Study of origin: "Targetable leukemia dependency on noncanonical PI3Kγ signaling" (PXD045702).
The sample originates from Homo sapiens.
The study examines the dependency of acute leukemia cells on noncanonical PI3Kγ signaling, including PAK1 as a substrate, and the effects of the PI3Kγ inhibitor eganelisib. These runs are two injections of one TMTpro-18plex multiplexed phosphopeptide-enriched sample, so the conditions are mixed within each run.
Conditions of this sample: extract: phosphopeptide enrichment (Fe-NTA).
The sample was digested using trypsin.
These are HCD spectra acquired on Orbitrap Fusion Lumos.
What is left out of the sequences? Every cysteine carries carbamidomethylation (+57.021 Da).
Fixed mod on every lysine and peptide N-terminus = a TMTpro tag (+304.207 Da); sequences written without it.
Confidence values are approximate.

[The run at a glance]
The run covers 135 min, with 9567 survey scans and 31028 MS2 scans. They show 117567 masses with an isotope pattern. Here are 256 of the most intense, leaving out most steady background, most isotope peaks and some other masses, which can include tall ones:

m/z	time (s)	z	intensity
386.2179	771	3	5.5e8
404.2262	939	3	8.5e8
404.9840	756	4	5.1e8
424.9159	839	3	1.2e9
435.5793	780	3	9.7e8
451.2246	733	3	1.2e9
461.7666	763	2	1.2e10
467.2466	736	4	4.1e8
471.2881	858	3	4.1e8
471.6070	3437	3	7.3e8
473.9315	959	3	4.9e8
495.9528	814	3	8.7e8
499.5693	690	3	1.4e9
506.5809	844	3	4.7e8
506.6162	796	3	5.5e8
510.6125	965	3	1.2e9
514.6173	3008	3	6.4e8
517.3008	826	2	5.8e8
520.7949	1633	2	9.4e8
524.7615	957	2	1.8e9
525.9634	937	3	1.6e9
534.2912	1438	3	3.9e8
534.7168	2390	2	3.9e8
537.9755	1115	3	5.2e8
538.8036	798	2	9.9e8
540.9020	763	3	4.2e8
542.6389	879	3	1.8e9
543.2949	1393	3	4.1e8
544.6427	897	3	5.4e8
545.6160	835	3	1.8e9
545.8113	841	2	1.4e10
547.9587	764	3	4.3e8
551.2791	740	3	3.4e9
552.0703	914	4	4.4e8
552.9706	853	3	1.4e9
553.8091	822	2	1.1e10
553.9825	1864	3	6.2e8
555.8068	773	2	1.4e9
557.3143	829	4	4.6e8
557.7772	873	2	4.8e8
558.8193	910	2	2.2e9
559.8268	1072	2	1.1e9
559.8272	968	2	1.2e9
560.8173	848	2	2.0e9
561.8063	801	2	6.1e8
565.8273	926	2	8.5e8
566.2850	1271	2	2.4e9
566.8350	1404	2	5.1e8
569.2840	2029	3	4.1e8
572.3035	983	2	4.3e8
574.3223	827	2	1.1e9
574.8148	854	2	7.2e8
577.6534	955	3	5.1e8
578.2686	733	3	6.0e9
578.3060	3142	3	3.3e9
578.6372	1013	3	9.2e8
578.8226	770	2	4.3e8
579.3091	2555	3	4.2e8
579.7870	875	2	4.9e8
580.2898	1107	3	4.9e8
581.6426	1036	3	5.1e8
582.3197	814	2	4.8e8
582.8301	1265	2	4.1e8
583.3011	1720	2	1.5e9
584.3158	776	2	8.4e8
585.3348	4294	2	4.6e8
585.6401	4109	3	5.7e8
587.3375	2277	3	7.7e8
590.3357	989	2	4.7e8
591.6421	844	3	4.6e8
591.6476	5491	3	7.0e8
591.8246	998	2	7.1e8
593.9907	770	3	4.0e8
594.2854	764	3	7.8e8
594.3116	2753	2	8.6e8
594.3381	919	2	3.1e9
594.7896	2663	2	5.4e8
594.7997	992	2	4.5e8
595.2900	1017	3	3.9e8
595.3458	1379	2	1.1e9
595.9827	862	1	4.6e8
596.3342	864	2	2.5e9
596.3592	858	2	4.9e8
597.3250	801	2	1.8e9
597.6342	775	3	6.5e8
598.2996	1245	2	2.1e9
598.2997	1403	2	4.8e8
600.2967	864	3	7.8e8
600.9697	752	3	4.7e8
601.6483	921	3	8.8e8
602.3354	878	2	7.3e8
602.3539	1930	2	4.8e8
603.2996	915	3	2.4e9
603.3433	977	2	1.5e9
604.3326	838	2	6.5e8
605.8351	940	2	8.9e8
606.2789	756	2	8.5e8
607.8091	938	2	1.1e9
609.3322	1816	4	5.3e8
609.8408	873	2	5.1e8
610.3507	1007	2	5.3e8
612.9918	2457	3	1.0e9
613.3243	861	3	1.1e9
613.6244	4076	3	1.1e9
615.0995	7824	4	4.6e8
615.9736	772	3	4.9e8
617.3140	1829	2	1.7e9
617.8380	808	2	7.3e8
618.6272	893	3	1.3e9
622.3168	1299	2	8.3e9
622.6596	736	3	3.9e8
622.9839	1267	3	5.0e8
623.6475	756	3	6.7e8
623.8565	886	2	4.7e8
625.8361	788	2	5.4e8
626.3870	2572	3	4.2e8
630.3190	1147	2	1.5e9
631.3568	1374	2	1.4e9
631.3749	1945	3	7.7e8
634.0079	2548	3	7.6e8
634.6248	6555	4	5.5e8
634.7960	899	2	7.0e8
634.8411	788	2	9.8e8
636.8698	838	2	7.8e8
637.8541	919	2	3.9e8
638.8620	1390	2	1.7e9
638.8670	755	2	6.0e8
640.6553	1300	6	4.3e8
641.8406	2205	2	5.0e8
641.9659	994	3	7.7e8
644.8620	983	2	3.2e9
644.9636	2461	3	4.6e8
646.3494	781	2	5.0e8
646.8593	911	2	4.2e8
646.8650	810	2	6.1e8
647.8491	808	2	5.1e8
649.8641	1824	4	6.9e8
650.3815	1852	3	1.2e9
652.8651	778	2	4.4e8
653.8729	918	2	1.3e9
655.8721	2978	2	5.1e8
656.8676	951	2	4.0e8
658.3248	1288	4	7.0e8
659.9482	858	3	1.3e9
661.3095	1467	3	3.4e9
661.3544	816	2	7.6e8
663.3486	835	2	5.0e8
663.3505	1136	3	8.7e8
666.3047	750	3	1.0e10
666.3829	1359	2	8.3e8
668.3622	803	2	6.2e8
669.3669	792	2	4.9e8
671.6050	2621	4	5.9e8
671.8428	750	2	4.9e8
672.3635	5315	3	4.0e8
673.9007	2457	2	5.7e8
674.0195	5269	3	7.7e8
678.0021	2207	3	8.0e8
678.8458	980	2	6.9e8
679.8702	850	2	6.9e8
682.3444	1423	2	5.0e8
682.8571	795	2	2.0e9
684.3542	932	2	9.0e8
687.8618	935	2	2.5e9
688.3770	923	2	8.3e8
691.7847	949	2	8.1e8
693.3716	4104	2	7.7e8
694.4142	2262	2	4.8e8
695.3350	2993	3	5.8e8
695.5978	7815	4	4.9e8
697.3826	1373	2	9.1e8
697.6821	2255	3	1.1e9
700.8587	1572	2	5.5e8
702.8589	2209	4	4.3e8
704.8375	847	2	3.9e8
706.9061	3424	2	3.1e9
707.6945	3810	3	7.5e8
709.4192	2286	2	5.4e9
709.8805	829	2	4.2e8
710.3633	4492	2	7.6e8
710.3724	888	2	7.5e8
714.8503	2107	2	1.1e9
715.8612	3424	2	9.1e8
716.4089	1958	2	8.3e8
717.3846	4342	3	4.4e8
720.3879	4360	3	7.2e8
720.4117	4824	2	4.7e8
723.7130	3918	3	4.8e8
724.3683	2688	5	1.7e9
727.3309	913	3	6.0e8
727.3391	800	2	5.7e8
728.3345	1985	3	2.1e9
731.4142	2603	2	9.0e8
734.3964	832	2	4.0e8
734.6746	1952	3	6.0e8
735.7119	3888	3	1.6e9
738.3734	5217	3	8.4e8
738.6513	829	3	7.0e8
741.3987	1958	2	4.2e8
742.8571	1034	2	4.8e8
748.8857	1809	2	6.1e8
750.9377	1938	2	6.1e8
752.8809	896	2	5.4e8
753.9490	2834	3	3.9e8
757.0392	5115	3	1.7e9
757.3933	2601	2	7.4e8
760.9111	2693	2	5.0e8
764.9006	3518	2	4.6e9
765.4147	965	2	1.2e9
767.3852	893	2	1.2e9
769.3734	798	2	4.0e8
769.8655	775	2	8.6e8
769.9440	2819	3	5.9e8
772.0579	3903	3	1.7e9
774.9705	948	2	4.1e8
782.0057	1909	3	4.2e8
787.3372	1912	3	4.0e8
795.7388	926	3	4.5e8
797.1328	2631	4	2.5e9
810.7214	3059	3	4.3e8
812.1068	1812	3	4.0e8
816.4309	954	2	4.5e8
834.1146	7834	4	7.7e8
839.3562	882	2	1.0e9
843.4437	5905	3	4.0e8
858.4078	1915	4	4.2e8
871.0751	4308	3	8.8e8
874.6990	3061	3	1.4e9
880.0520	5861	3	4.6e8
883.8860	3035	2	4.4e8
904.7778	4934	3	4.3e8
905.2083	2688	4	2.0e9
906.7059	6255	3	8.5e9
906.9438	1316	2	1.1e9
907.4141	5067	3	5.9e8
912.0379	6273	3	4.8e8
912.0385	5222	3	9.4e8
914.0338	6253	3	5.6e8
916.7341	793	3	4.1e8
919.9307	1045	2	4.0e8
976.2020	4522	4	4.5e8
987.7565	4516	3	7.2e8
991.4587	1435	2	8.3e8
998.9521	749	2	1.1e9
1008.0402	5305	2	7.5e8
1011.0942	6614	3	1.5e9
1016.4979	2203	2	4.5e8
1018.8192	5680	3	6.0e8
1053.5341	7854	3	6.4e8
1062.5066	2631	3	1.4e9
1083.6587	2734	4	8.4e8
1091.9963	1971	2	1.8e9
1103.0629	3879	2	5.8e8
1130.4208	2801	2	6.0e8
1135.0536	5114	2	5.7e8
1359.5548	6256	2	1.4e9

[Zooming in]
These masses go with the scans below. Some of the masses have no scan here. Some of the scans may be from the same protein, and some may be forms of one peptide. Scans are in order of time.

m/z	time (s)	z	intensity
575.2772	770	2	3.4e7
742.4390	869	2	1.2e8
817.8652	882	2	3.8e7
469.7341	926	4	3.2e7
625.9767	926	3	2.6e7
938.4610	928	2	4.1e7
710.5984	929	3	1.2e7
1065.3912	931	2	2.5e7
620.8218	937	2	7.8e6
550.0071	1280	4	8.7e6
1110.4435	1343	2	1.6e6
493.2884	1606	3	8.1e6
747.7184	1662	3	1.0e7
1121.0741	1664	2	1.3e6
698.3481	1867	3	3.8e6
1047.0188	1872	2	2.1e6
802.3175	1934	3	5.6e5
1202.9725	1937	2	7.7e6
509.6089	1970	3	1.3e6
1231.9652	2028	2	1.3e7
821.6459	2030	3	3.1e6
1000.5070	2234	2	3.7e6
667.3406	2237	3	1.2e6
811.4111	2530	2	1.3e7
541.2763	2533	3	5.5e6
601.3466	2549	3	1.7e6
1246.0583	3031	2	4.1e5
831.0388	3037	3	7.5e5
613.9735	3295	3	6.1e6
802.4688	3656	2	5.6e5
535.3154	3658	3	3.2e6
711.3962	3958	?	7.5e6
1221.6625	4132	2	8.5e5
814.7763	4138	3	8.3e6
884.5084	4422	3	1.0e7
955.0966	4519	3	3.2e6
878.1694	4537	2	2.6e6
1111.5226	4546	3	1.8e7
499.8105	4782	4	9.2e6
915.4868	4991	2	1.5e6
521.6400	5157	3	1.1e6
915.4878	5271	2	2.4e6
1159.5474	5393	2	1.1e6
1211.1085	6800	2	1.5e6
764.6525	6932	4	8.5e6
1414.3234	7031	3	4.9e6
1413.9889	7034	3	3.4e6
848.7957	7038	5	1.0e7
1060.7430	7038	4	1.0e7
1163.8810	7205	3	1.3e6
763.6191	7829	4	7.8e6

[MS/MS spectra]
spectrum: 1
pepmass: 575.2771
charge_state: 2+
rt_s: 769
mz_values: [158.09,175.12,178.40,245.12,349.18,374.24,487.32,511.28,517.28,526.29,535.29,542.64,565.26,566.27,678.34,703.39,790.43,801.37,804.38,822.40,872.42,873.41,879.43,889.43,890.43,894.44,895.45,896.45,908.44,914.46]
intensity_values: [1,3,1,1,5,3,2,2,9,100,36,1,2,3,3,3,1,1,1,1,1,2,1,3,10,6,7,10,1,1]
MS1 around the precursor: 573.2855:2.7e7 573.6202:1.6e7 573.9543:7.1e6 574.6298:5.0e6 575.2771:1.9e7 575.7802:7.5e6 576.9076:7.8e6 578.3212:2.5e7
Best match: S(ph)ISESSR 99%
Fragment annotation:
175.12  y1
349.18  y3
565.26  y5
678.34  y6
801.37  b4
158.09  y1-NH3
245.12  y2-NH3
487.32  b2-H3PO4
703.39  b4-H3PO4
790.43  b5-H3PO4
526.29  prec-H3PO4²⁺
566.27  prec-H2O²⁺

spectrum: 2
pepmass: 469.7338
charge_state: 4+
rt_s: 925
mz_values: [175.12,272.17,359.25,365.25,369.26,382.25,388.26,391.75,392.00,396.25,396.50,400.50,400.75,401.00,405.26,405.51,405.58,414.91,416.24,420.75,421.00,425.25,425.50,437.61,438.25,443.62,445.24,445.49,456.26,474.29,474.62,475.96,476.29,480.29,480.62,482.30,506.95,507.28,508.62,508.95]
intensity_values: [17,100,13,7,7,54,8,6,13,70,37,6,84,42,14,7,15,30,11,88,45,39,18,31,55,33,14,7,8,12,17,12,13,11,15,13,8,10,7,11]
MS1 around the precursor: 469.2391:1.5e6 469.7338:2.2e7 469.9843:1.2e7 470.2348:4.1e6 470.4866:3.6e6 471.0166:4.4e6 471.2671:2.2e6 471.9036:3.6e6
Best match: KLS(ph)RS(ph)PS(ph)PR 95%
Fragment annotation:
175.12  y1
272.17  y2
369.26  b1²⁺
438.25  y4-H3PO4
445.24  prec-H3PO4⁴⁺
445.49  prec-H3PO4⁴⁺+i

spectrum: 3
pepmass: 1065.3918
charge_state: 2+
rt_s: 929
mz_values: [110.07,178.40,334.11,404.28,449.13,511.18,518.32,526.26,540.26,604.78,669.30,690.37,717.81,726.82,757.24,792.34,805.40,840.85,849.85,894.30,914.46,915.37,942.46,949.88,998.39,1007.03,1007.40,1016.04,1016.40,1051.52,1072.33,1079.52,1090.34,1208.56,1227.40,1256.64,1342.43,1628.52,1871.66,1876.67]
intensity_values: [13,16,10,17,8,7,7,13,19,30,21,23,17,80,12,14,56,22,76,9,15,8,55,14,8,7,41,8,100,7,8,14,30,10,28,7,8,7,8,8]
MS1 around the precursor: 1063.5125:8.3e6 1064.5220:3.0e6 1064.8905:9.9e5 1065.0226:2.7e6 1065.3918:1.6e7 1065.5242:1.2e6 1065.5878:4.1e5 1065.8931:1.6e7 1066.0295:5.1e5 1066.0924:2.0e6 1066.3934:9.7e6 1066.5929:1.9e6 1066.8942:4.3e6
Best match: VNGDDHHEEDMDMS(ph)D 99%
Fragment annotation:
404.28  b1
518.32  b2
690.37  b4
805.40  b5
942.46  b6
1079.52  b7
540.26  b7²⁺
1208.56  b8
604.78  b8²⁺
669.30  b9²⁺
726.82  b10²⁺
792.34  b11²⁺
849.85  b12²⁺
915.37  b13²⁺
334.11  y3-H3PO4
449.13  y4-H3PO4
1090.34  y9-H3PO4
1227.40  y10-H3PO4
1342.43  y11-H3PO4
1628.52  y14-H3PO4
717.81  b10-H2O²⁺
840.85  b12-H2O²⁺
949.88  b14-H3PO4²⁺
914.46  a6
1051.52  a7
1016.40  prec-H3PO4²⁺
511.18  internal HEED
110.07  H immonium

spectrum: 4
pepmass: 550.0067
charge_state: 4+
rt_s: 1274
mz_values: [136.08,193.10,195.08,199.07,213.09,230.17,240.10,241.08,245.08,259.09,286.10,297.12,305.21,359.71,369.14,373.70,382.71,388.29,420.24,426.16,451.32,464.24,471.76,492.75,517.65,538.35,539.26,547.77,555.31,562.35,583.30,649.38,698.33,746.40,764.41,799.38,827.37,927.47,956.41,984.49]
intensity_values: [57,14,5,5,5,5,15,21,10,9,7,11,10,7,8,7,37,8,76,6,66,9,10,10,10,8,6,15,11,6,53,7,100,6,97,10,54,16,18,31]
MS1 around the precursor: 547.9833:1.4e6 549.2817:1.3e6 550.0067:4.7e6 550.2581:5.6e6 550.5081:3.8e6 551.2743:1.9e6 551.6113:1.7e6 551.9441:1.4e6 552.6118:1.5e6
Best match: DYDEEEQGYDS(-h2o)EK 80%; DYDEEEQGYDSE(-h2o)K 10%
The site of the modification is ambiguous.
Fragment annotation (top candidate):
451.32  y1
649.38  y3
764.41  y4
382.71  y4²⁺
927.47  y5
464.24  y5²⁺
984.49  y6
492.75  y6²⁺
420.24  b1
583.30  b2
698.33  b3
827.37  b4
956.41  b5
562.35  y2-H2O
746.40  y4-H2O
373.70  y4-H2O²⁺
547.77  y7-H2O²⁺
555.31  a2
799.38  a4
199.07  internal S(-h2o)E
241.08  internal EE-H2O
245.08  internal DE
259.09  internal EE
136.08  Y immonium
305.21  cleaved tag

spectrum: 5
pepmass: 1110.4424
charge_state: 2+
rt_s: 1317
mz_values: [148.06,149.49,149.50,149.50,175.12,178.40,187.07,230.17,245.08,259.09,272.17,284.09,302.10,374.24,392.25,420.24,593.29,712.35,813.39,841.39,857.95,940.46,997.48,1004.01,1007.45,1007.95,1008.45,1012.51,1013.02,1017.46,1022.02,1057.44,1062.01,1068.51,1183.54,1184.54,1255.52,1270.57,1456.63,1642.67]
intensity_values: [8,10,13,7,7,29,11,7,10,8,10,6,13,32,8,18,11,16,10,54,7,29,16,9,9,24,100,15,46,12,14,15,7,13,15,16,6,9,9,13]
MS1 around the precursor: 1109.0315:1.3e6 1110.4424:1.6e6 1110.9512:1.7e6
Best match: DYEEVGADSADGEDEGEE 90%
Fragment annotation:
148.06  y1
420.24  b1
712.35  b3
841.39  b4
940.46  b5
997.48  b6
1068.51  b7
1183.54  b8
1270.57  b9
1456.63  b11
259.09  y2-H2O
392.25  a1
813.39  a4
284.09  internal DGE-H2O
302.10  internal DGE
1184.54  b8+i

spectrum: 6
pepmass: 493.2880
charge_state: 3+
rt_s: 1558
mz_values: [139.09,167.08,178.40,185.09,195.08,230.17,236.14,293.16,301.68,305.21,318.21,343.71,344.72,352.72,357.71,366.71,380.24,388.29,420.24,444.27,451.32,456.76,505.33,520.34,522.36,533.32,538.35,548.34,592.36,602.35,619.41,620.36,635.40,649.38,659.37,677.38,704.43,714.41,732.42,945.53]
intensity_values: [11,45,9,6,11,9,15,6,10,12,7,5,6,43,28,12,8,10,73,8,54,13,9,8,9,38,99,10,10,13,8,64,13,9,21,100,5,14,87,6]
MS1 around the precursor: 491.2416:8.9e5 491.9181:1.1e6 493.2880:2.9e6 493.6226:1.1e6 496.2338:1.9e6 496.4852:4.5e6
Best match: DISGPS(-h2o)PSK 90%
Fragment annotation:
451.32  y1
538.35  y2
635.40  y3
318.21  y3²⁺
704.43  y4
352.72  y4²⁺
945.53  y7
420.24  b1
533.32  b2
620.36  b3
677.38  b4
520.34  y2-H2O
343.71  y4-H2O²⁺
602.35  b3-H2O
659.37  b4-H2O
505.33  a2
592.36  a3
649.38  a4
139.09  internal PS(-h2o)-CO
167.08  internal PS(-h2o)
185.09  internal PS
305.21  cleaved tag

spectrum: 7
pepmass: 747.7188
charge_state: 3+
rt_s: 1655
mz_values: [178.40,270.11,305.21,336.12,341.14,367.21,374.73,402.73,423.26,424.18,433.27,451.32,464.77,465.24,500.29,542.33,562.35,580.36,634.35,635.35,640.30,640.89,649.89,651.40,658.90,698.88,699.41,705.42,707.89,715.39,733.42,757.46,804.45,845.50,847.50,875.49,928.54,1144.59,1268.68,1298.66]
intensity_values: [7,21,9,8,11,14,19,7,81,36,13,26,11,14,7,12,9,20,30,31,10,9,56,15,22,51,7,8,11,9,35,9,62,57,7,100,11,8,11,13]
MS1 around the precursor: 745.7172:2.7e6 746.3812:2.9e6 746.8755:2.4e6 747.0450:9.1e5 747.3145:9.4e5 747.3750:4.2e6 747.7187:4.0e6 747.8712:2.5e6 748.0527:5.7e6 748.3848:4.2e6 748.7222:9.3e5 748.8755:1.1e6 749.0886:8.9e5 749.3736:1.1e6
Best match: QSNVAAPGDAT(ph)PPAEK 99%
Fragment annotation:
451.32  y1
580.36  y2
651.40  y3
374.73  y4²⁺
845.50  y5
423.26  y5²⁺
433.27  b1
634.35  b3
733.42  b4
804.45  b5
875.49  b6
1144.59  b9
562.35  y2-H2O
928.54  y6-H3PO4
464.77  y6-H3PO4²⁺
500.29  y7-H3PO4²⁺
1268.68  y10-H3PO4
1298.66  b11-H3PO4
705.42  a4
847.50  a6
270.11  internal PGD
341.14  internal APGD
305.21  cleaved tag

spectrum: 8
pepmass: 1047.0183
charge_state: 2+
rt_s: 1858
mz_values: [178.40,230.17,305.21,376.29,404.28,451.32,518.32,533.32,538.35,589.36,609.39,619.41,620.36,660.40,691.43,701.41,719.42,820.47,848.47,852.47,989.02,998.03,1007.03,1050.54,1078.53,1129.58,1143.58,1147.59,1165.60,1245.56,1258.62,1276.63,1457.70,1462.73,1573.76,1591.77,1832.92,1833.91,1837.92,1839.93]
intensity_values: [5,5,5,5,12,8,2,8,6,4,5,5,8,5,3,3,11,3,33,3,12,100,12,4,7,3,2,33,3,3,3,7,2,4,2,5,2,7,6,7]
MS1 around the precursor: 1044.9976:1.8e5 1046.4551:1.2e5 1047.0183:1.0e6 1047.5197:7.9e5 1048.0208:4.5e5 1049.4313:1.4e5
Best match: VESVEPS(ph)ENEASK 99%
Fragment annotation:
451.32  y1
538.35  y2
609.39  y3
852.47  y5
1245.56  y8
404.28  b1
533.32  b2
620.36  b3
719.42  b4
848.47  b5
1050.54  y7-H3PO4
1147.59  y8-H3PO4
1276.63  y9-H3PO4
1462.73  y11-H3PO4
1591.77  y12-H3PO4
701.41  b4-H2O
1143.58  b8-H3PO4
1457.70  b11-H3PO4
376.29  a1
691.43  a4
820.47  a5
998.03  prec-H3PO4²⁺
305.21  cleaved tag

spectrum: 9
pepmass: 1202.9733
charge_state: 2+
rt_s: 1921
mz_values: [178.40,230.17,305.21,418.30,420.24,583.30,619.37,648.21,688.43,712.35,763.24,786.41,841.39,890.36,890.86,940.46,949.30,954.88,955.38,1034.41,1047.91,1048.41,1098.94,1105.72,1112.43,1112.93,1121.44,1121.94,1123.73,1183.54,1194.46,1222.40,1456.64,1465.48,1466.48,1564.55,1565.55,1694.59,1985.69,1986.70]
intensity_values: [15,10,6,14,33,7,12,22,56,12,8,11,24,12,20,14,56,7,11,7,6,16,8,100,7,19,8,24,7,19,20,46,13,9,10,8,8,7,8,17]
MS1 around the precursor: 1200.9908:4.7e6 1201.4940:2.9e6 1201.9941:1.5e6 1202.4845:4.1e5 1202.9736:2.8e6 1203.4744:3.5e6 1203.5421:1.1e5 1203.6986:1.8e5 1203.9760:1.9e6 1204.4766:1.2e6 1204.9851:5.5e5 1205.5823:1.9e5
Against scan 5, this peptide measures about 185.06 Da heavier. The peaks in common include scan 5's b1, b3, b4, b5, b8 and b11.
Best match: DYEEVGADSADGEDEGEEY, carrying a sodium ion in place of a proton (+21.982 Da) at an undetermined site 90%
Fragment annotation:
648.21  y5
763.24  y6
949.30  y8
1222.40  y11
1465.48  y14
1564.55  y15
1985.69  y18
420.24  b1
583.30  b2
712.35  b3
841.39  b4
940.46  b5
1183.54  b8
1456.64  b11
1194.46  prec-NH3²⁺
305.21  cleaved tag
1466.48  y14+i
1565.55  y15+i
1986.70  y18+i

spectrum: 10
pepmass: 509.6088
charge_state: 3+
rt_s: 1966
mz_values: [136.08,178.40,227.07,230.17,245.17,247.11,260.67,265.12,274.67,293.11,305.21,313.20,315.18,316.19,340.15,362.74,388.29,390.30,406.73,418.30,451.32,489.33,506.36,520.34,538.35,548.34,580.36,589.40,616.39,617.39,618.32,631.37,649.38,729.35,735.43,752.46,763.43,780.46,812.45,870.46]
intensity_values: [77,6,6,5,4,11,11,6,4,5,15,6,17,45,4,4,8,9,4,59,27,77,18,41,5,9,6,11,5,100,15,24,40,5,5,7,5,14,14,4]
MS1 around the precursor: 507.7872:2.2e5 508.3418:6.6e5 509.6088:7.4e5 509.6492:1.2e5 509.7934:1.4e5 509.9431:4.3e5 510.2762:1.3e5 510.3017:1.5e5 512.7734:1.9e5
Best match: LAQYES(ph)K 99%
Fragment annotation:
451.32  y1
618.32  y2
418.30  b1
489.33  b2
617.39  b3
780.46  b4
520.34  y2-H3PO4
260.67  y2-H3PO4²⁺
649.38  y3-H3PO4
729.35  y3-H2O
812.45  y4-H3PO4
406.73  y4-H3PO4²⁺
763.43  b4-NH3
390.30  a1
589.40  a3
752.46  a4
265.12  internal YE-CO
293.11  internal YE
136.08  Y immonium
305.21  cleaved tag

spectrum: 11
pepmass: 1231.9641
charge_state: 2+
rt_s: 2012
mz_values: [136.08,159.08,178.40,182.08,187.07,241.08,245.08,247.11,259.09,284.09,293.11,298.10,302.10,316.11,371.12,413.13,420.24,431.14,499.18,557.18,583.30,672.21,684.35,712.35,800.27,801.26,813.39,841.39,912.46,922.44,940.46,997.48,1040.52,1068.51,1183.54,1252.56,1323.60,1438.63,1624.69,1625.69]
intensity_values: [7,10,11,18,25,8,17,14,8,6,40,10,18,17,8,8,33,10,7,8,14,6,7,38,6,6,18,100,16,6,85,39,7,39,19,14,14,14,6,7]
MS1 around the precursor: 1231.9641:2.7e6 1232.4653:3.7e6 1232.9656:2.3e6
Against scan 9, this peptide measures about 57.98 Da heavier. Shared peaks include that scan's b1, b2, b3, b4, b5 and b8.
Best match: DYEEVGADS(ph)ADGEDEGEEY 99%
Fragment annotation:
182.08  y1
420.24  b1
583.30  b2
712.35  b3
841.39  b4
940.46  b5
997.48  b6
1068.51  b7
1183.54  b8
293.11  y2-H2O
922.44  b5-H2O
1252.56  b9-H3PO4
1323.60  b10-H3PO4
1438.63  b11-H3PO4
1624.69  b13-H3PO4
684.35  a3
813.39  a4
912.46  a5
1040.52  a7
159.08  internal AD-CO
187.07  internal AD
241.08  internal EE-H2O
245.08  internal ED
259.09  internal EE
284.09  internal DGE-H2O
298.10  internal EGE-H2O
302.10  internal DGE
316.11  internal EGE
431.14  internal GEDE
136.08  Y immonium
1625.69  b13-H3PO4+i

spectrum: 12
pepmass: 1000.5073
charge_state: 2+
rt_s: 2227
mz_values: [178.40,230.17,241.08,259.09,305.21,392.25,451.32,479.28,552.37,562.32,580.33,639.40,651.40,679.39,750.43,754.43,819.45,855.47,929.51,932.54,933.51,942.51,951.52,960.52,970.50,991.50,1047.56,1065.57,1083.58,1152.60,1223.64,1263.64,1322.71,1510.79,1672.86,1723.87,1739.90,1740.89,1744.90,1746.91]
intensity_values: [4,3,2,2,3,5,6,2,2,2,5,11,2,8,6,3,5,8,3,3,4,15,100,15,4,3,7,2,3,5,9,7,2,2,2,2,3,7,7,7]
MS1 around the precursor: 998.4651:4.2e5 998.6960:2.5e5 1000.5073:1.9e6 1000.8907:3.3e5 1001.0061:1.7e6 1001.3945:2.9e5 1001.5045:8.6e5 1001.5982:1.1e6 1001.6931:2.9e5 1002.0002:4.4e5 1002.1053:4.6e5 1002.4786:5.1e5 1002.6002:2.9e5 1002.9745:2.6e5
Best match: SSTVAS(ph)LDTDSTK 99%
Fragment annotation:
451.32  y1
552.37  y2
639.40  y3
754.43  y4
855.47  y5
970.50  y6
1083.58  y7
392.25  b1
479.28  b2
580.33  b3
679.39  b4
750.43  b5
1065.57  y7-H2O
1152.60  y8-H3PO4
1223.64  y9-H3PO4
1322.71  y10-H3PO4
1510.79  y12-H3PO4
562.32  b3-H2O
819.45  b6-H3PO4
932.54  b7-H3PO4
1047.56  b8-H3PO4
1263.64  b10-H3PO4
651.40  a4
951.52  prec-H3PO4²⁺
991.50  prec-H2O²⁺
305.21  cleaved tag

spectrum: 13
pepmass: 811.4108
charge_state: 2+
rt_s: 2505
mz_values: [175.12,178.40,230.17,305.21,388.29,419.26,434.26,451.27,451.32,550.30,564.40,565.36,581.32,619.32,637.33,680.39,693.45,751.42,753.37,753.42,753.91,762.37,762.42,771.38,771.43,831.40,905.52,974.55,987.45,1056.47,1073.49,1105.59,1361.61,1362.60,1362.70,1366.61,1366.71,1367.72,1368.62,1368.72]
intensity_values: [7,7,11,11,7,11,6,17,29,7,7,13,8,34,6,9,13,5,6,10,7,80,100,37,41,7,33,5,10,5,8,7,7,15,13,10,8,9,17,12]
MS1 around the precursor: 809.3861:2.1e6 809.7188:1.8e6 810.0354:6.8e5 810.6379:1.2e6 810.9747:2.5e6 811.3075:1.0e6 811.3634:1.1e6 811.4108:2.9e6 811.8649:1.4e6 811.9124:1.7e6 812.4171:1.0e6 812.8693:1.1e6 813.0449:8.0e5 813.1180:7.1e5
Best match: NMS(ph)PDEIK 99%
Fragment annotation:
451.32  y1
564.40  y2
693.45  y3
905.52  y5
419.26  b1
550.30  b2
974.55  y6-H3PO4
1105.59  y7-H3PO4
619.32  b3-H3PO4
831.40  b5-H3PO4
762.42  prec-H3PO4²⁺
305.21  cleaved tag

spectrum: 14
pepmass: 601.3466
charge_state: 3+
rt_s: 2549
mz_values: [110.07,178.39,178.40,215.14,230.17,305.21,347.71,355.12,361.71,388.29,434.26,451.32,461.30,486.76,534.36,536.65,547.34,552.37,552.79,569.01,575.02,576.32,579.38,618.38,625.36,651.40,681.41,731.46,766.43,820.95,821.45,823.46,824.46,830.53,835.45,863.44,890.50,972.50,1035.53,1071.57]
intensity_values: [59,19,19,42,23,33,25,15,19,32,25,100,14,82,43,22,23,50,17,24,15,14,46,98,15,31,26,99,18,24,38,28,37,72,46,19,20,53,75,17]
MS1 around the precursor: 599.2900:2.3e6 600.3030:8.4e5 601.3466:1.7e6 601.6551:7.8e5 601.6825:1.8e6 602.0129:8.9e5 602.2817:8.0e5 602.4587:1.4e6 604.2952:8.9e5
Best match: EIAIVHS(-h2o)DAEK 90%
Fragment annotation:
451.32  y1
651.40  y3
766.43  y4
835.45  y5
972.50  y6
486.76  y6²⁺
1071.57  y7
434.26  b1
547.34  b2
618.38  b3
731.46  b4
830.53  b5
576.32  b8²⁺
110.07  H immonium
305.21  cleaved tag

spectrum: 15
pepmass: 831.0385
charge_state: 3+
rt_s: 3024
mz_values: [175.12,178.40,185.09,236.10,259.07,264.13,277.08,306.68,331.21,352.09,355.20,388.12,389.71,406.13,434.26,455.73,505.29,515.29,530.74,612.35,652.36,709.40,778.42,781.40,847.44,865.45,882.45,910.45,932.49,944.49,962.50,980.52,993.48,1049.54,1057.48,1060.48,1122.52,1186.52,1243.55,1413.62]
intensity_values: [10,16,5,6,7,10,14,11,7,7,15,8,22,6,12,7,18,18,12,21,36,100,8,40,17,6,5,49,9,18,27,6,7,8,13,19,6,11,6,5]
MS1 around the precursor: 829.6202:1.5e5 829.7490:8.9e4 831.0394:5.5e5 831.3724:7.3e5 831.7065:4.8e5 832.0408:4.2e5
Best match: EAFEEM(ox)EGTSPSS(ph)PPPSGVR 98%
Fragment annotation:
175.12  y1
331.21  y3
515.29  y5
612.35  y6
306.68  y6²⁺
709.40  y7
355.20  y7²⁺
1060.48  y10
530.74  y10²⁺
434.26  b1
505.29  b2
652.36  b3
781.40  b4
910.45  b5
1057.48  b6
1186.52  b7
1243.55  b8
778.42  y8-H3PO4
389.71  y8-H3PO4²⁺
865.45  y9-H3PO4
962.50  y10-H3PO4
1049.54  y11-H3PO4
993.48  b6-CH4SO
1122.52  b7-CH4SO
1413.62  b10-H2O
882.45  a5
185.09  internal SP
259.07  internal EM(ox)-H2O
277.08  internal EM(ox)
352.09  internal PSS(ph)
388.12  internal EEM(ox)-H2O
406.13  internal EEM(ox)

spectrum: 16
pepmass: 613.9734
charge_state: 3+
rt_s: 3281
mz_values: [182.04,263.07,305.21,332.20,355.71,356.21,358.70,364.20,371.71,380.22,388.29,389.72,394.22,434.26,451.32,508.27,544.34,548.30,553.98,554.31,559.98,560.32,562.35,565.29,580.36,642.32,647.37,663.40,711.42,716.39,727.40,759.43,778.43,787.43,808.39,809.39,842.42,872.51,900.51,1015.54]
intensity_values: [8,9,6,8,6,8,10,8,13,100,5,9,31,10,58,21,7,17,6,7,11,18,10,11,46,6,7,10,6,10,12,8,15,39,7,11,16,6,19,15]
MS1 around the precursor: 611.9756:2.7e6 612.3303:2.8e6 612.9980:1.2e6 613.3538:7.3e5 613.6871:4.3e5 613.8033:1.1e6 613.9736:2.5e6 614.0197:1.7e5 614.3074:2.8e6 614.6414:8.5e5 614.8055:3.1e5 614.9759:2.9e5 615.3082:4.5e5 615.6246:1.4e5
Best match: ENVS(ph)ALDM(ox)EK 99%
Fragment annotation:
451.32  y1
580.36  y2
727.40  y3
364.20  y3²⁺
842.42  y4
434.26  b1
548.30  b2
647.37  b3
562.35  y2-H2O
663.40  y3-CH4SO
332.20  y3-CH4SO²⁺
778.43  y4-CH4SO
716.39  b4-H3PO4
787.43  b5-H3PO4
900.51  b6-H3PO4
1015.54  b7-H3PO4
263.07  internal DM(ox)
305.21  cleaved tag

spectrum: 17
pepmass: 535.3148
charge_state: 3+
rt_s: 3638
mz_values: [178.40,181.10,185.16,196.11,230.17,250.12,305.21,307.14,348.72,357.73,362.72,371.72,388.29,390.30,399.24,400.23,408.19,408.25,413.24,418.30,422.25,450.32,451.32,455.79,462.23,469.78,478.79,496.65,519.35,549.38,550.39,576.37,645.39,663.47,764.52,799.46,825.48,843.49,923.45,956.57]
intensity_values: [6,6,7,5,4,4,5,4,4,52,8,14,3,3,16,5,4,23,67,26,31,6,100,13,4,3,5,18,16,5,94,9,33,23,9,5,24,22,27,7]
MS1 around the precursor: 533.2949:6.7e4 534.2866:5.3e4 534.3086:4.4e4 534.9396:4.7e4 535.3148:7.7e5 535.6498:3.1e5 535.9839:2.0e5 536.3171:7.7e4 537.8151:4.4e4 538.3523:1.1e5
Best match: ITGS(ph)PTLVK 99%
Fragment annotation:
451.32  y1
550.39  y2
663.47  y3
764.52  y4
418.30  b1
519.35  b2
576.37  b3
645.39  b4-H3PO4
843.49  b6-H3PO4
923.45  b6-H2O
956.57  b7-H3PO4
390.30  a1
305.21  cleaved tag

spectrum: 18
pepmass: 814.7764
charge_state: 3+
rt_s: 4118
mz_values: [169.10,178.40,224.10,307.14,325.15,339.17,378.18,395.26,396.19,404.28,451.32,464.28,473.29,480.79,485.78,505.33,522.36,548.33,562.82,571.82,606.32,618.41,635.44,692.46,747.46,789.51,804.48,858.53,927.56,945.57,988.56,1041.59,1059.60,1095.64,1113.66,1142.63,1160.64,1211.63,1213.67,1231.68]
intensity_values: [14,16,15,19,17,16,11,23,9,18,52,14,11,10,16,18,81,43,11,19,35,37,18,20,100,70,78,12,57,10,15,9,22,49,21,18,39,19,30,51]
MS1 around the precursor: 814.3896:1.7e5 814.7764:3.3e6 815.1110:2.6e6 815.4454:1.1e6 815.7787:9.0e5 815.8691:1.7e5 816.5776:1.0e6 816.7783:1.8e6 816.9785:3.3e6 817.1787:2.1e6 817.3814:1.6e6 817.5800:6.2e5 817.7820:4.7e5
Best match: VTLEGPSATAPASS(ph)PGLAK 95%; VTLEGPSATAPAS(ph)SPGLAK 5%
The site of the modification is ambiguous.
Fragment annotation (top candidate):
451.32  y1
522.36  y2
635.44  y3
692.46  y4
789.51  y5
395.26  y5²⁺
1211.63  y9
606.32  y9²⁺
404.28  b1
505.33  b2
618.41  b3
747.46  b4
804.48  b5
988.56  b7
1059.60  b8
1160.64  b9
1231.68  b10
858.53  y6-H3PO4
945.57  y7-H3PO4
473.29  y7-H3PO4²⁺
1113.66  y9-H3PO4
1041.59  b8-H2O
1142.63  b9-H2O
1213.67  b10-H2O
169.10  internal AP

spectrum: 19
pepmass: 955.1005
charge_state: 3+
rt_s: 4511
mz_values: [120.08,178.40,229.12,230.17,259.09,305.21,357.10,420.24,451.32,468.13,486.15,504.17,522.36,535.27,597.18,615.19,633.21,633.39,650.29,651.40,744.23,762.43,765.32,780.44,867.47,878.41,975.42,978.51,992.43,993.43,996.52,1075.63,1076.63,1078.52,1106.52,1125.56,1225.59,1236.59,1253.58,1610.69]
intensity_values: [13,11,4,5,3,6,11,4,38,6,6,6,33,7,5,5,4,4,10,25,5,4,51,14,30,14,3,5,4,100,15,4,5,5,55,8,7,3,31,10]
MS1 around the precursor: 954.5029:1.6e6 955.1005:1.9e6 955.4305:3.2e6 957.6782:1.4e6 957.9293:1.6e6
Best match: DDDDIDLFGS(-h2o)DDEEESEEAK 75%; DDDDIDLFGSDDE(-h2o)EESEEAK 10%; something else 15%
The site of the modification is ambiguous.
Fragment annotation (top candidate):
451.32  y1
522.36  y2
651.40  y3
780.44  y4
867.47  y5
996.52  y6
1125.56  y7
1610.69  y12
420.24  b1
535.27  b2
650.29  b3
765.32  b4
878.41  b5
993.43  b6
1106.52  b7
1253.58  b8
633.39  y3-H2O
762.43  y4-H2O
978.51  y6-H2O
1236.59  y8-H2O
975.42  b6-H2O
1078.52  a7
1225.59  a8
229.12  internal DI
259.09  internal EE
357.10  internal GS(-h2o)DD
120.08  F immonium
305.21  cleaved tag

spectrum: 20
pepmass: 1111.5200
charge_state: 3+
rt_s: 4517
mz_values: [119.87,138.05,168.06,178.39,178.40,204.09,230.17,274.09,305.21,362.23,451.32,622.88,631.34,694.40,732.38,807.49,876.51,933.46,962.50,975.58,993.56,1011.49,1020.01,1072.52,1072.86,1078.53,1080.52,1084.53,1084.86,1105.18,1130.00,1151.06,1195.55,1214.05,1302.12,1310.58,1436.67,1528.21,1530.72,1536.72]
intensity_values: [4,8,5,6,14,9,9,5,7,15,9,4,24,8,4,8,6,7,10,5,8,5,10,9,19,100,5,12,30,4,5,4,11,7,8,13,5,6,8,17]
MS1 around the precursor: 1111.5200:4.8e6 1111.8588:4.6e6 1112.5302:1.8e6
Best match: no reliable match

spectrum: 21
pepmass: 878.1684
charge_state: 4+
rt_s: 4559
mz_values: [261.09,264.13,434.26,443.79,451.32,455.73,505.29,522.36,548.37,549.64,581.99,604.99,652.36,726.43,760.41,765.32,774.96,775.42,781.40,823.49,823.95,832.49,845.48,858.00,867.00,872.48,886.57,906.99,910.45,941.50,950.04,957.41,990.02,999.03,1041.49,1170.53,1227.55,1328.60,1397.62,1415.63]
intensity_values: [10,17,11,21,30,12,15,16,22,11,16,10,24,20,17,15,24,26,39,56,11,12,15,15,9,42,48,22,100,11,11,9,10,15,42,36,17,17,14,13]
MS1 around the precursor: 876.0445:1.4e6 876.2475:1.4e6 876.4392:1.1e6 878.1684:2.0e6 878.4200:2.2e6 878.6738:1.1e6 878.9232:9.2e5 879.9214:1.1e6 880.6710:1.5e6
Compared with scan 15, this peptide measures about 1018.55 Da heavier. Shared peaks include that scan's b1, b2, b3, b4 and b5.
Best match: EAFEEMEGTSPSS(ph)PPPSGVRS(ph)PPGLAK 60%; EAFEEMEGTSPS(ph)SPPPSGVRS(ph)PPGLAK 15%; EAFEEMEGTSPSS(ph)PPPS(ph)GVRSPPGLAK 15%
The site of the modification is ambiguous.
Fragment annotation (top candidate):
451.32  y1
522.36  y2
886.57  y6
443.79  y6²⁺
775.42  y12²⁺
823.95  y13²⁺
549.64  y13³⁺
872.48  y14²⁺
581.99  y14³⁺
434.26  b1
505.29  b2
652.36  b3
781.40  b4
910.45  b5
1041.49  b6
1170.53  b7
1227.55  b8
1328.60  b9
1415.63  b10
726.43  y12-H3PO4²⁺
774.96  y13-H3PO4²⁺
823.49  y14-H3PO4²⁺
906.99  y15-H3PO4²⁺
999.03  y17-H3PO4²⁺
1397.62  b10-H2O
261.09  internal EM

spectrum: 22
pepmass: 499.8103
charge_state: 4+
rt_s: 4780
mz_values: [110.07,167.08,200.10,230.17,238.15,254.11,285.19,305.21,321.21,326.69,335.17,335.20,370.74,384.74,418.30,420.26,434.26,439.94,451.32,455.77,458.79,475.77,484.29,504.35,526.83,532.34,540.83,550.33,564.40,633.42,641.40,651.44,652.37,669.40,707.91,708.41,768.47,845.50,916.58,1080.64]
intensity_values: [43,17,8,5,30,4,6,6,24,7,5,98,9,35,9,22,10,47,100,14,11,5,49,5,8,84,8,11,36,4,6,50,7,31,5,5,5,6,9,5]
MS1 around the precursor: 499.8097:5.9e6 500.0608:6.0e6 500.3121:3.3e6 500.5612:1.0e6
Best match: LNHVAAGLVS(-h2o)PSLK 70%; LNHVAAGLVSPS(-h2o)LK 15%; something else 15%
The site of the modification is ambiguous.
Fragment annotation (top candidate):
451.32  y1
564.40  y2
651.44  y3
916.58  y6
458.79  y6²⁺
418.30  b1
532.34  b2
669.40  b3
335.20  b3²⁺
768.47  b4
384.74  b4²⁺
420.26  b5²⁺
455.77  b6²⁺
484.29  b7²⁺
1080.64  b8
540.83  b8²⁺
633.42  y3-H2O
652.37  b3-NH3
326.69  b3-NH3²⁺
475.77  b7-NH3²⁺
707.91  b12-H2O²⁺
504.35  a2
641.40  a3
167.08  internal S(-h2o)P
200.10  internal AAG
254.11  internal S(-h2o)PS
110.07  H immonium
305.21  cleaved tag
708.41  b12-H2O²⁺+i

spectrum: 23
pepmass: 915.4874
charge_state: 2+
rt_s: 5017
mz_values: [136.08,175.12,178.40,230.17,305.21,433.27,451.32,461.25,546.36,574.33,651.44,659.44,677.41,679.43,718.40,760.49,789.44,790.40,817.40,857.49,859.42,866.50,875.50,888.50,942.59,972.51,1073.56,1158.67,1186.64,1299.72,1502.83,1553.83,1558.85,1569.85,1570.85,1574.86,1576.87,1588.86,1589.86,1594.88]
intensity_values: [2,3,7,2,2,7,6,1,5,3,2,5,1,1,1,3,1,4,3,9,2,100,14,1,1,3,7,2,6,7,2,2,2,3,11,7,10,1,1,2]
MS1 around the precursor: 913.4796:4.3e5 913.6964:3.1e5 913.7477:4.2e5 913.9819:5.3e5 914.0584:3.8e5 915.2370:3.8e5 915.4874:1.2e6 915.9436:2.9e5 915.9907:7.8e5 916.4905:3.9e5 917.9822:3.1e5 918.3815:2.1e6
Best match: QLLTLS(ph)SELSQAR 98%
Fragment annotation:
175.12  y1
461.25  y4
574.33  y5
790.40  y7
433.27  b1
546.36  b2
659.44  b3
760.49  b4
859.42  y8-H3PO4
972.51  y9-H3PO4
1073.56  y10-H3PO4
1186.64  y11-H3PO4
1299.72  y12-H3PO4
942.59  b6-H3PO4
1158.67  b8-H3PO4
866.50  prec-H3PO4²⁺
305.21  cleaved tag

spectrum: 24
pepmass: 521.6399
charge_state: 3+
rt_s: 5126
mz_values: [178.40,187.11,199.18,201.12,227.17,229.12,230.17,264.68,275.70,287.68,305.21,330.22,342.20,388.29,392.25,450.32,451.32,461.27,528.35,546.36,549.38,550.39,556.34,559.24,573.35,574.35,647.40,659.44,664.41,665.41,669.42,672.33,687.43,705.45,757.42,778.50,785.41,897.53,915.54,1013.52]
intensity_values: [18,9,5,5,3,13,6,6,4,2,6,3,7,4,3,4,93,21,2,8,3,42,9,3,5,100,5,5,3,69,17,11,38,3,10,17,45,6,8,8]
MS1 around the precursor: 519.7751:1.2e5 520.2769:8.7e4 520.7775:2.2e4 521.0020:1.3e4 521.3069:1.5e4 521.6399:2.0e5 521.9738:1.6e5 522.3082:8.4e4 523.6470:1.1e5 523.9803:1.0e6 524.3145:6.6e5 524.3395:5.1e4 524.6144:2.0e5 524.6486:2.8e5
Best match: SS(ph)ILLDVK 98%
Fragment annotation:
451.32  y1
550.39  y2
275.70  y2²⁺
665.41  y3
778.50  y4
392.25  b1
559.24  b2
672.33  b3
785.41  b4
1013.52  b6
647.40  y3-H2O
461.27  b2-H3PO4
574.35  b3-H3PO4
687.43  b4-H3PO4
915.54  b6-H3PO4
757.42  a4
199.18  internal IL-CO
201.12  internal LD-CO
227.17  internal IL
229.12  internal LD
342.20  internal LLD
305.21  cleaved tag

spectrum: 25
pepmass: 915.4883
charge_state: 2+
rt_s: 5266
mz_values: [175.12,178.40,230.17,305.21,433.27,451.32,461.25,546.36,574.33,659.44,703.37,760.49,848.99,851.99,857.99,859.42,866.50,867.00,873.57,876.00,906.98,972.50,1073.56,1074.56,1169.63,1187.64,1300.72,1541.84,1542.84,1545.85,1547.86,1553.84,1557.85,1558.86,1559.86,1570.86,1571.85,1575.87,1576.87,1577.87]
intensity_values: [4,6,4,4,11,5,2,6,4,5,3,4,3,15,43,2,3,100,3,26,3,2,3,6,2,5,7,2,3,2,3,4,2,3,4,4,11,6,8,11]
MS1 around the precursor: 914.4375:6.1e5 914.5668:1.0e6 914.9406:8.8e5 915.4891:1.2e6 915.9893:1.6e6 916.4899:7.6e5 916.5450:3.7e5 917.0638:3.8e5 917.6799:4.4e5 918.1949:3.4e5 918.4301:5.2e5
Same precursor as scan 23, but 4 min later. A modification may sit on another residue here, which would move the fragments between the two sites. Recurring here: scan 23's b1, b2, b3, b4, y1, y4 and y5.
Best match: QLLTLSS(ph)ELSQAR 50%; QLLTLS(ph)SELSQAR 45%
The site of the modification is ambiguous.
Fragment annotation (top candidate):
175.12  y1
461.25  y4
574.33  y5
703.37  y6
433.27  b1
546.36  b2
659.44  b3
760.49  b4
873.57  b5
859.42  y8-H3PO4
972.50  y9-H3PO4
1073.56  y10-H3PO4
866.50  prec-H3PO4²⁺
906.98  prec-NH3²⁺
305.21  cleaved tag

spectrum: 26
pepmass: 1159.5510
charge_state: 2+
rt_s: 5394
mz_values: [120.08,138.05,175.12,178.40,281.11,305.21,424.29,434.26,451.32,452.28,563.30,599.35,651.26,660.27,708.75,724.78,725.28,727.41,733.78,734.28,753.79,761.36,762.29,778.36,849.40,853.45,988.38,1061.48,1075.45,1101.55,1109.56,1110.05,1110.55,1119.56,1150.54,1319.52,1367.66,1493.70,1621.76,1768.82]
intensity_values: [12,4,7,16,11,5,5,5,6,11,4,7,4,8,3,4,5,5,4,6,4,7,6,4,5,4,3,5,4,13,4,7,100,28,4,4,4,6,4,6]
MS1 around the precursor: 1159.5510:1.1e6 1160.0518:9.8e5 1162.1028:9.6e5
Best match: FFQGS(ph)QEFLASASASAER isolated at M+1 85%; something else 15%
Fragment annotation:
175.12  y1
778.36  y8
849.40  y9
1109.56  y11
452.28  b1
599.35  b2
727.41  b3
853.45  b5-H3PO4
1061.48  b6-H2O
1110.55  b7-H3PO4
424.29  a1
1110.05  prec-H3PO4²⁺
1150.54  prec-NH3²⁺
120.08  F immonium
305.21  cleaved tag

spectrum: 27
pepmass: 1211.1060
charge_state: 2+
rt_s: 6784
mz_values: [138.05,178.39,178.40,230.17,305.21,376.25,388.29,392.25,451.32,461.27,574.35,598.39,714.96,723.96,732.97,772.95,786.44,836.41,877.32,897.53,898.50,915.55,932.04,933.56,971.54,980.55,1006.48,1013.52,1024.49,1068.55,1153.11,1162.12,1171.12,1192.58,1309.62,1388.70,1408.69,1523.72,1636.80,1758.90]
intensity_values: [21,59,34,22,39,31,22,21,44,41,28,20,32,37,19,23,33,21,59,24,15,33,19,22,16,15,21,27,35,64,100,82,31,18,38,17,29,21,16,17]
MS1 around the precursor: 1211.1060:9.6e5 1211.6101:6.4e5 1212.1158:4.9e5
Compared with scan 24, this peptide measures about 858.30 Da heavier. Shared peaks include that scan's b1 and b6. Moved by the same mass: scan 24's y1 to 1309.62 (y8 here), y2 to 1408.69 (y9 here), y3 to 1523.72 (y10 here), y4 to 1636.80 (y11 here).
Best match: SS(ph)ILLDVKPWDDETD 95%
Fragment annotation:
877.32  y7
1309.62  y8
1408.69  y9
1523.72  y10
1636.80  y11
392.25  b1
898.50  b5
1013.52  b6
772.95  b8²⁺
1006.48  y14-H2O²⁺
461.27  b2-H3PO4
574.35  b3-H3PO4
915.55  b6-H3PO4
723.96  b8-H3PO4²⁺
980.55  b12-H3PO4²⁺
1162.12  prec-H3PO4²⁺
305.21  cleaved tag

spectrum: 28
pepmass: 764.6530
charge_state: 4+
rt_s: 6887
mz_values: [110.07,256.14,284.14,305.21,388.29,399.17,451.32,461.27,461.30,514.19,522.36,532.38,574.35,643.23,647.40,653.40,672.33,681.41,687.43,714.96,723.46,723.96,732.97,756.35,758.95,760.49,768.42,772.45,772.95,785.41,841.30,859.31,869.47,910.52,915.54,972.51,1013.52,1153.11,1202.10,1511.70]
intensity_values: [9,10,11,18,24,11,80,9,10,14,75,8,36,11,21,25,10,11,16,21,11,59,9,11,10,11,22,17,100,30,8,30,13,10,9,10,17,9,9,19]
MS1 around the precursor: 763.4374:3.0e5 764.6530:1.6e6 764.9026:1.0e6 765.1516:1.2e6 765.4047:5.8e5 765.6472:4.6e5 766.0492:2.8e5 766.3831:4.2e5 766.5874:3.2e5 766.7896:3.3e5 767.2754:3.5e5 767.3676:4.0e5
Against scan 27, the neutral mass is about 634.39 Da heavier. The peaks in common include that scan's b6 and b8²⁺. Shifted by that mass: that scan's y7 to 1511.70 (y10 here).
Best match: SS(ph)ILLDVKPWDDETDMAK 65%; S(ph)SILLDVKPWDDETDMAK 35%
The site of the modification is ambiguous.
Fragment annotation (top candidate):
451.32  y1
522.36  y2
653.40  y3
768.42  y4
869.47  y5
1511.70  y10
756.35  y10²⁺
972.51  y11²⁺
672.33  b3
785.41  b4
1013.52  b6
772.95  b8²⁺
1202.10  b15²⁺
461.27  b2-H3PO4
574.35  b3-H3PO4
687.43  b4-H3PO4
915.54  b6-H3PO4
723.96  b8-H3PO4²⁺
1153.11  b15-H3PO4²⁺
256.14  internal PW-CO
284.14  internal PW
399.17  internal PWD
514.19  internal PWDD
532.38  internal VK
643.23  internal PWDDE
647.40  internal DVK
760.49  internal LDVK
305.21  cleaved tag

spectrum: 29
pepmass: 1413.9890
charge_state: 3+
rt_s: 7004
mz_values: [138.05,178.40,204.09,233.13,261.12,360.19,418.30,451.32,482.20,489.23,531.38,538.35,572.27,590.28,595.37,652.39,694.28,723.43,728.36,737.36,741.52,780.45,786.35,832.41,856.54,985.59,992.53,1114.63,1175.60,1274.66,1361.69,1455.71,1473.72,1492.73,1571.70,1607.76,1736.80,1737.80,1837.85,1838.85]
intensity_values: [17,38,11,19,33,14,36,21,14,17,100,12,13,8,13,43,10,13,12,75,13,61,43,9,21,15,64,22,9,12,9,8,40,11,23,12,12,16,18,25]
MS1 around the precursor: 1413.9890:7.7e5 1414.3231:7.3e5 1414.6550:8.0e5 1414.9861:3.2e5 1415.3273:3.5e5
Best match: LIPLDEECSMDETPYVETLEPGGSGGS(ph)PDGAGGSK 95%
Fragment annotation:
451.32  y1
538.35  y2
595.37  y3
652.39  y4
723.43  y5
780.45  y6
992.53  y8
1571.70  y15
786.35  y15²⁺
418.30  b1
531.38  b2
741.52  b4
856.54  b5
985.59  b6
1114.63  b7
1274.66  b8
1361.69  b9
1492.73  b10
1607.76  b11
1736.80  b12
1837.85  b13
1175.60  y11-H3PO4
1473.72  y15-H3PO4
737.36  y15-H3PO4²⁺
233.13  internal PY-CO
261.12  internal PY
360.19  internal PYV
489.23  internal PYVE
590.28  internal PYVET
1737.80  b12+i
1838.85  b13+i

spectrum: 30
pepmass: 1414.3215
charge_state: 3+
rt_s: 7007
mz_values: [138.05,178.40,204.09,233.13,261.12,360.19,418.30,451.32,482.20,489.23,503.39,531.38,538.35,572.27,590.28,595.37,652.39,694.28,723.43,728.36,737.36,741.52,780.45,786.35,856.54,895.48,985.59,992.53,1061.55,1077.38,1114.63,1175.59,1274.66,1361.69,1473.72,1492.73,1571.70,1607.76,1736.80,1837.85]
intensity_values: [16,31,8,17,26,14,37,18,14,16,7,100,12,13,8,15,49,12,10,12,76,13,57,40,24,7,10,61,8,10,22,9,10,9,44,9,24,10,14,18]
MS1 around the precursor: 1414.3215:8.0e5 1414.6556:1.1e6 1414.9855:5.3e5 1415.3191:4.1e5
Best match: LIPLDEECSMDETPYVETLEPGGSGGS(ph)PDGAGGSK isolated at M+1 98%
Fragment annotation:
451.32  y1
538.35  y2
595.37  y3
652.39  y4
723.43  y5
780.45  y6
895.48  y7
992.53  y8
1571.70  y15
786.35  y15²⁺
418.30  b1
531.38  b2
741.52  b4
856.54  b5
985.59  b6
1114.63  b7
1274.66  b8
1361.69  b9
1492.73  b10
1607.76  b11
1736.80  b12
1837.85  b13
1061.55  y9-H3PO4
1175.59  y11-H3PO4
1473.72  y15-H3PO4
737.36  y15-H3PO4²⁺
503.39  a2
233.13  internal PY-CO
261.12  internal PY
360.19  internal PYV
489.23  internal PYVE
590.28  internal PYVET

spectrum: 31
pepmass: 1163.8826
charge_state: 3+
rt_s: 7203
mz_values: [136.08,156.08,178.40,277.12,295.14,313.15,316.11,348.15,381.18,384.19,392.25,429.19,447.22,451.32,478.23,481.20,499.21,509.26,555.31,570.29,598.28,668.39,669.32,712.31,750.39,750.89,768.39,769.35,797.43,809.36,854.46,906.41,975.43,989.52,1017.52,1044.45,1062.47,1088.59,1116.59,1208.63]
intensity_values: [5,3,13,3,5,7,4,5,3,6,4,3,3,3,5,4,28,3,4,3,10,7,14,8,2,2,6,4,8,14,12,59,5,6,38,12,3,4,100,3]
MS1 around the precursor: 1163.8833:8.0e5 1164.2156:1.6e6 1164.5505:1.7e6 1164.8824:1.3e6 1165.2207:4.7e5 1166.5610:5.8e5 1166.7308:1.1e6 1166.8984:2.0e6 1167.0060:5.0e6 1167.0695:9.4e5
Best match: SYIEGYVPSQADVAVFEAVSS(ph)PPPADLCH 90%; SYIEGYVPSQADVAVFEAVS(ph)SPPPADLCH 5%
The site of the modification is ambiguous.
Fragment annotation (top candidate):
156.08  y1
316.11  y2
429.19  y3
712.31  y6
809.36  y7
906.41  y8
392.25  b1
555.31  b2
668.39  b3
797.43  b4
854.46  b5
1017.52  b6
1116.59  b7
975.43  y9-H3PO4
1062.47  y10-H3PO4
989.52  a6
1088.59  a7
277.12  internal FE
295.14  internal PSQ-H2O
313.15  internal PSQ
348.15  internal FEA
381.18  internal PPAD
384.19  internal PSQA
447.22  internal YVPS
478.23  internal PPPAD
499.21  internal PSQAD
598.28  internal PSQADV
136.08  Y immonium

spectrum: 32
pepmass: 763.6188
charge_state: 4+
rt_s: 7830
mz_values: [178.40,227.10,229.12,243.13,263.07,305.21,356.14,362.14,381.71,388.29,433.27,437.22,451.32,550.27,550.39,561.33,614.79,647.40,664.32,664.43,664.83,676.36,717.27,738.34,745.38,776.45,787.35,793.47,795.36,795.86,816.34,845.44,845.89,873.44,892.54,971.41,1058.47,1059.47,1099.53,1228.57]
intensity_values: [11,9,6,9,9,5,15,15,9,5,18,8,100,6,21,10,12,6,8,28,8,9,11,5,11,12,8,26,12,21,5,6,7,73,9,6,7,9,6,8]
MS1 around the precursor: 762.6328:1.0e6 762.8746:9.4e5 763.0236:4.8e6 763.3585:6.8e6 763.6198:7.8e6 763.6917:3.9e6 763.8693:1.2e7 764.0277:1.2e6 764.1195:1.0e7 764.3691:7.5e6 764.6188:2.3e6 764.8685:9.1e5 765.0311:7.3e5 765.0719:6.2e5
Best match: QQDS(ph)QPEEVM(ox)DVLEMVENVK 85%; QQDS(ph)QPEEVMDVLEM(ox)VENVK 15%
The site of the modification is ambiguous.
Fragment annotation (top candidate):
451.32  y1
550.39  y2
664.43  y3
793.47  y4
892.54  y5
433.27  b1
561.33  b2
676.36  b3
971.41  b5
647.40  y3-NH3
776.45  y4-NH3
745.38  b4-H3PO4
873.44  b5-H3PO4
1099.53  b7-H3PO4
1228.57  b8-H3PO4
227.10  internal PE
229.12  internal EV
243.13  internal LE
263.07  internal M(ox)D
356.14  internal PEE
362.14  internal VM(ox)D
717.27  internal PEEVM(ox)D
305.21  cleaved tag

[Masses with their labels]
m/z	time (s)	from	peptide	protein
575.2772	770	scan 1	S(ph)ISESSR	PNN (or a close relative)
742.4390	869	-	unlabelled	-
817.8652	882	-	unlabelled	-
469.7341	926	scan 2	KLS(ph)RS(ph)PS(ph)PR	SRSF11
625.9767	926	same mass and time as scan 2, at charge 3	KLS(ph)RS(ph)PS(ph)PR	SRSF11
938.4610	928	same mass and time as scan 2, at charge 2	KLS(ph)RS(ph)PS(ph)PR	SRSF11
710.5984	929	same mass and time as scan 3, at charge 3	VNGDDHHEEDMDMS(ph)D	SRSF11
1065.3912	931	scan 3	VNGDDHHEEDMDMS(ph)D	SRSF11
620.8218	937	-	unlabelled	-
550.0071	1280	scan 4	DYDEEEQGYDS(-h2o)EK (site uncertain)	SRSF11
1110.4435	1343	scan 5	DYEEVGADSADGEDEGEE	TUBA1C
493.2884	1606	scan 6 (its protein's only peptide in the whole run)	DISGPS(-h2o)PSK	APIP (rests on one peptide)
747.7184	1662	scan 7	QSNVAAPGDAT(ph)PPAEK	PPP1R10
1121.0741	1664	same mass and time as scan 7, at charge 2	QSNVAAPGDAT(ph)PPAEK	PPP1R10
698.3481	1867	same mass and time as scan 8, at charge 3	VESVEPS(ph)ENEASK	PNN
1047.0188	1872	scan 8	VESVEPS(ph)ENEASK	PNN
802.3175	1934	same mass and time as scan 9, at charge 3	DYEEVGADSADGEDEGEEY, carrying a sodium ion in place of a proton (+21.982 Da) at an undetermined site	TUBA1C
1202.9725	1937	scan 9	DYEEVGADSADGEDEGEEY and a sodium ion in place of a proton (+21.982 Da), position not fixed by the fragments	TUBA1C
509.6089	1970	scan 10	LAQYES(ph)K	EEF1B2
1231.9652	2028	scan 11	DYEEVGADS(ph)ADGEDEGEEY	TUBA1C
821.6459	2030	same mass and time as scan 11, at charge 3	DYEEVGADS(ph)ADGEDEGEEY	TUBA1C
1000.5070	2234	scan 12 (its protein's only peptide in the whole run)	SSTVAS(ph)LDTDSTK	ITGB1BP1 (rests on one peptide)
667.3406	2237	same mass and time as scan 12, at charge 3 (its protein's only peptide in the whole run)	SSTVAS(ph)LDTDSTK	ITGB1BP1 (rests on one peptide)
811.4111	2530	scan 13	NMS(ph)PDEIK	SAP30BP
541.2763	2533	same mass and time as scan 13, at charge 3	NMS(ph)PDEIK	SAP30BP
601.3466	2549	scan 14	EIAIVHS(-h2o)DAEK	PNN
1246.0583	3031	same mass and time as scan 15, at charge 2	EAFEEM(ox)EGTSPSS(ph)PPPSGVR	TNS1
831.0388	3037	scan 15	EAFEEM(ox)EGTSPSS(ph)PPPSGVR	TNS1
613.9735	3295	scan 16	ENVS(ph)ALDM(ox)EK	PNN
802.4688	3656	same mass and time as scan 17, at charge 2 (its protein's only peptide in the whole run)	ITGS(ph)PTLVK	FOXP2 (rests on one peptide)
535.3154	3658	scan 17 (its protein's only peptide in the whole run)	ITGS(ph)PTLVK	FOXP2 (rests on one peptide)
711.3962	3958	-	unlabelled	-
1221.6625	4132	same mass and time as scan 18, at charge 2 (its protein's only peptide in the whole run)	VTLEGPSATAPASS(ph)PGLAK (site uncertain)	CC2D1A (rests on one peptide)
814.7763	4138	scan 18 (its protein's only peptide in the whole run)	VTLEGPSATAPASS(ph)PGLAK (site uncertain)	CC2D1A (rests on one peptide)
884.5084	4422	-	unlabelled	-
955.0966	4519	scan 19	DDDDIDLFGS(-h2o)DDEEESEEAK (uncertain)	EEF1B2, if the peptide is right
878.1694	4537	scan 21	EAFEEMEGTSPSS(ph)PPPSGVRS(ph)PPGLAK (site uncertain)	TNS1
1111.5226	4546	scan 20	unlabelled	-
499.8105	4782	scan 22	LNHVAAGLVS(-h2o)PSLK (site uncertain)	SRSF11
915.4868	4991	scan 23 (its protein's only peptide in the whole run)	QLLTLS(ph)SELSQAR	EZR (rests on one peptide)
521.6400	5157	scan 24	SS(ph)ILLDVK	EEF1B2 (or a close relative)
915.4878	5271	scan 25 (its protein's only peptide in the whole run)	QLLTLSS(ph)ELSQAR (site uncertain)	EZR (rests on one peptide)
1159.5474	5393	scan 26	FFQGS(ph)QEFLASASASAER isolated at M+1	ZC3HAV1
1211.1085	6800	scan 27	SS(ph)ILLDVKPWDDETD	EEF1B2 (or a close relative)
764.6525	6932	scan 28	SS(ph)ILLDVKPWDDETDMAK (site uncertain)	EEF1B2
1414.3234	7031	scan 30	LIPLDEECSMDETPYVETLEPGGSGGS(ph)PDGAGGSK isolated at M+1	PPP1R10
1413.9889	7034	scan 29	LIPLDEECSMDETPYVETLEPGGSGGS(ph)PDGAGGSK	PPP1R10
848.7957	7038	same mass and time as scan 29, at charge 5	LIPLDEECSMDETPYVETLEPGGSGGS(ph)PDGAGGSK	PPP1R10
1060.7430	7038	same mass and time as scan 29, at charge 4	LIPLDEECSMDETPYVETLEPGGSGGS(ph)PDGAGGSK	PPP1R10
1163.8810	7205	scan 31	SYIEGYVPSQADVAVFEAVSS(ph)PPPADLCH (site uncertain)	EEF1B2
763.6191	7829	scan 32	QQDS(ph)QPEEVM(ox)DVLEMVENVK (site uncertain)	PNN

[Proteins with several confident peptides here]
- Scans 1, 8, 14, 16 and 32: 5 peptides of Pinin (PNN, Q9H307). These scans cover residues 341-351, 378-397, 411-423, 447-456 and 690-696 of its 717 residues. 1 of the peptides could also come from a close relative.
- Scans 2, 3, 4 and 22: 4 peptides of Serine/arginine-rich splicing factor 11 (SRSF11, Q05519). These scans cover residues 198-211, 364-372, 424-436 and 470-484 of its 484 residues.
- Scans 5, 9 and 11: 2 peptides of Tubulin alpha-1C chain (TUBA1C, Q9BQE3). These scans cover residues 431-449 of its 449 residues.
- Scans 7, 29 and 30: 2 peptides of Serine/threonine-protein phosphatase 1 regulatory subunit 10 (PPP1R10, Q96QC0). These scans cover residues 246-261 and 519-553 of its 940 residues.
- Scans 10, 24, 27, 28 and 31: 5 peptides of Elongation factor 1-beta (EEF1B2, P24534). These scans cover residues 23-51, 123-129 and 140-157 of its 225 residues. 2 of the peptides could also come from a close relative. Scan 19 may belong here too.
- Scans 15 and 21: 2 peptides of Tensin-1 (TNS1, Q9HBL0). These scans cover residues 1076-1102 of its 1839 residues.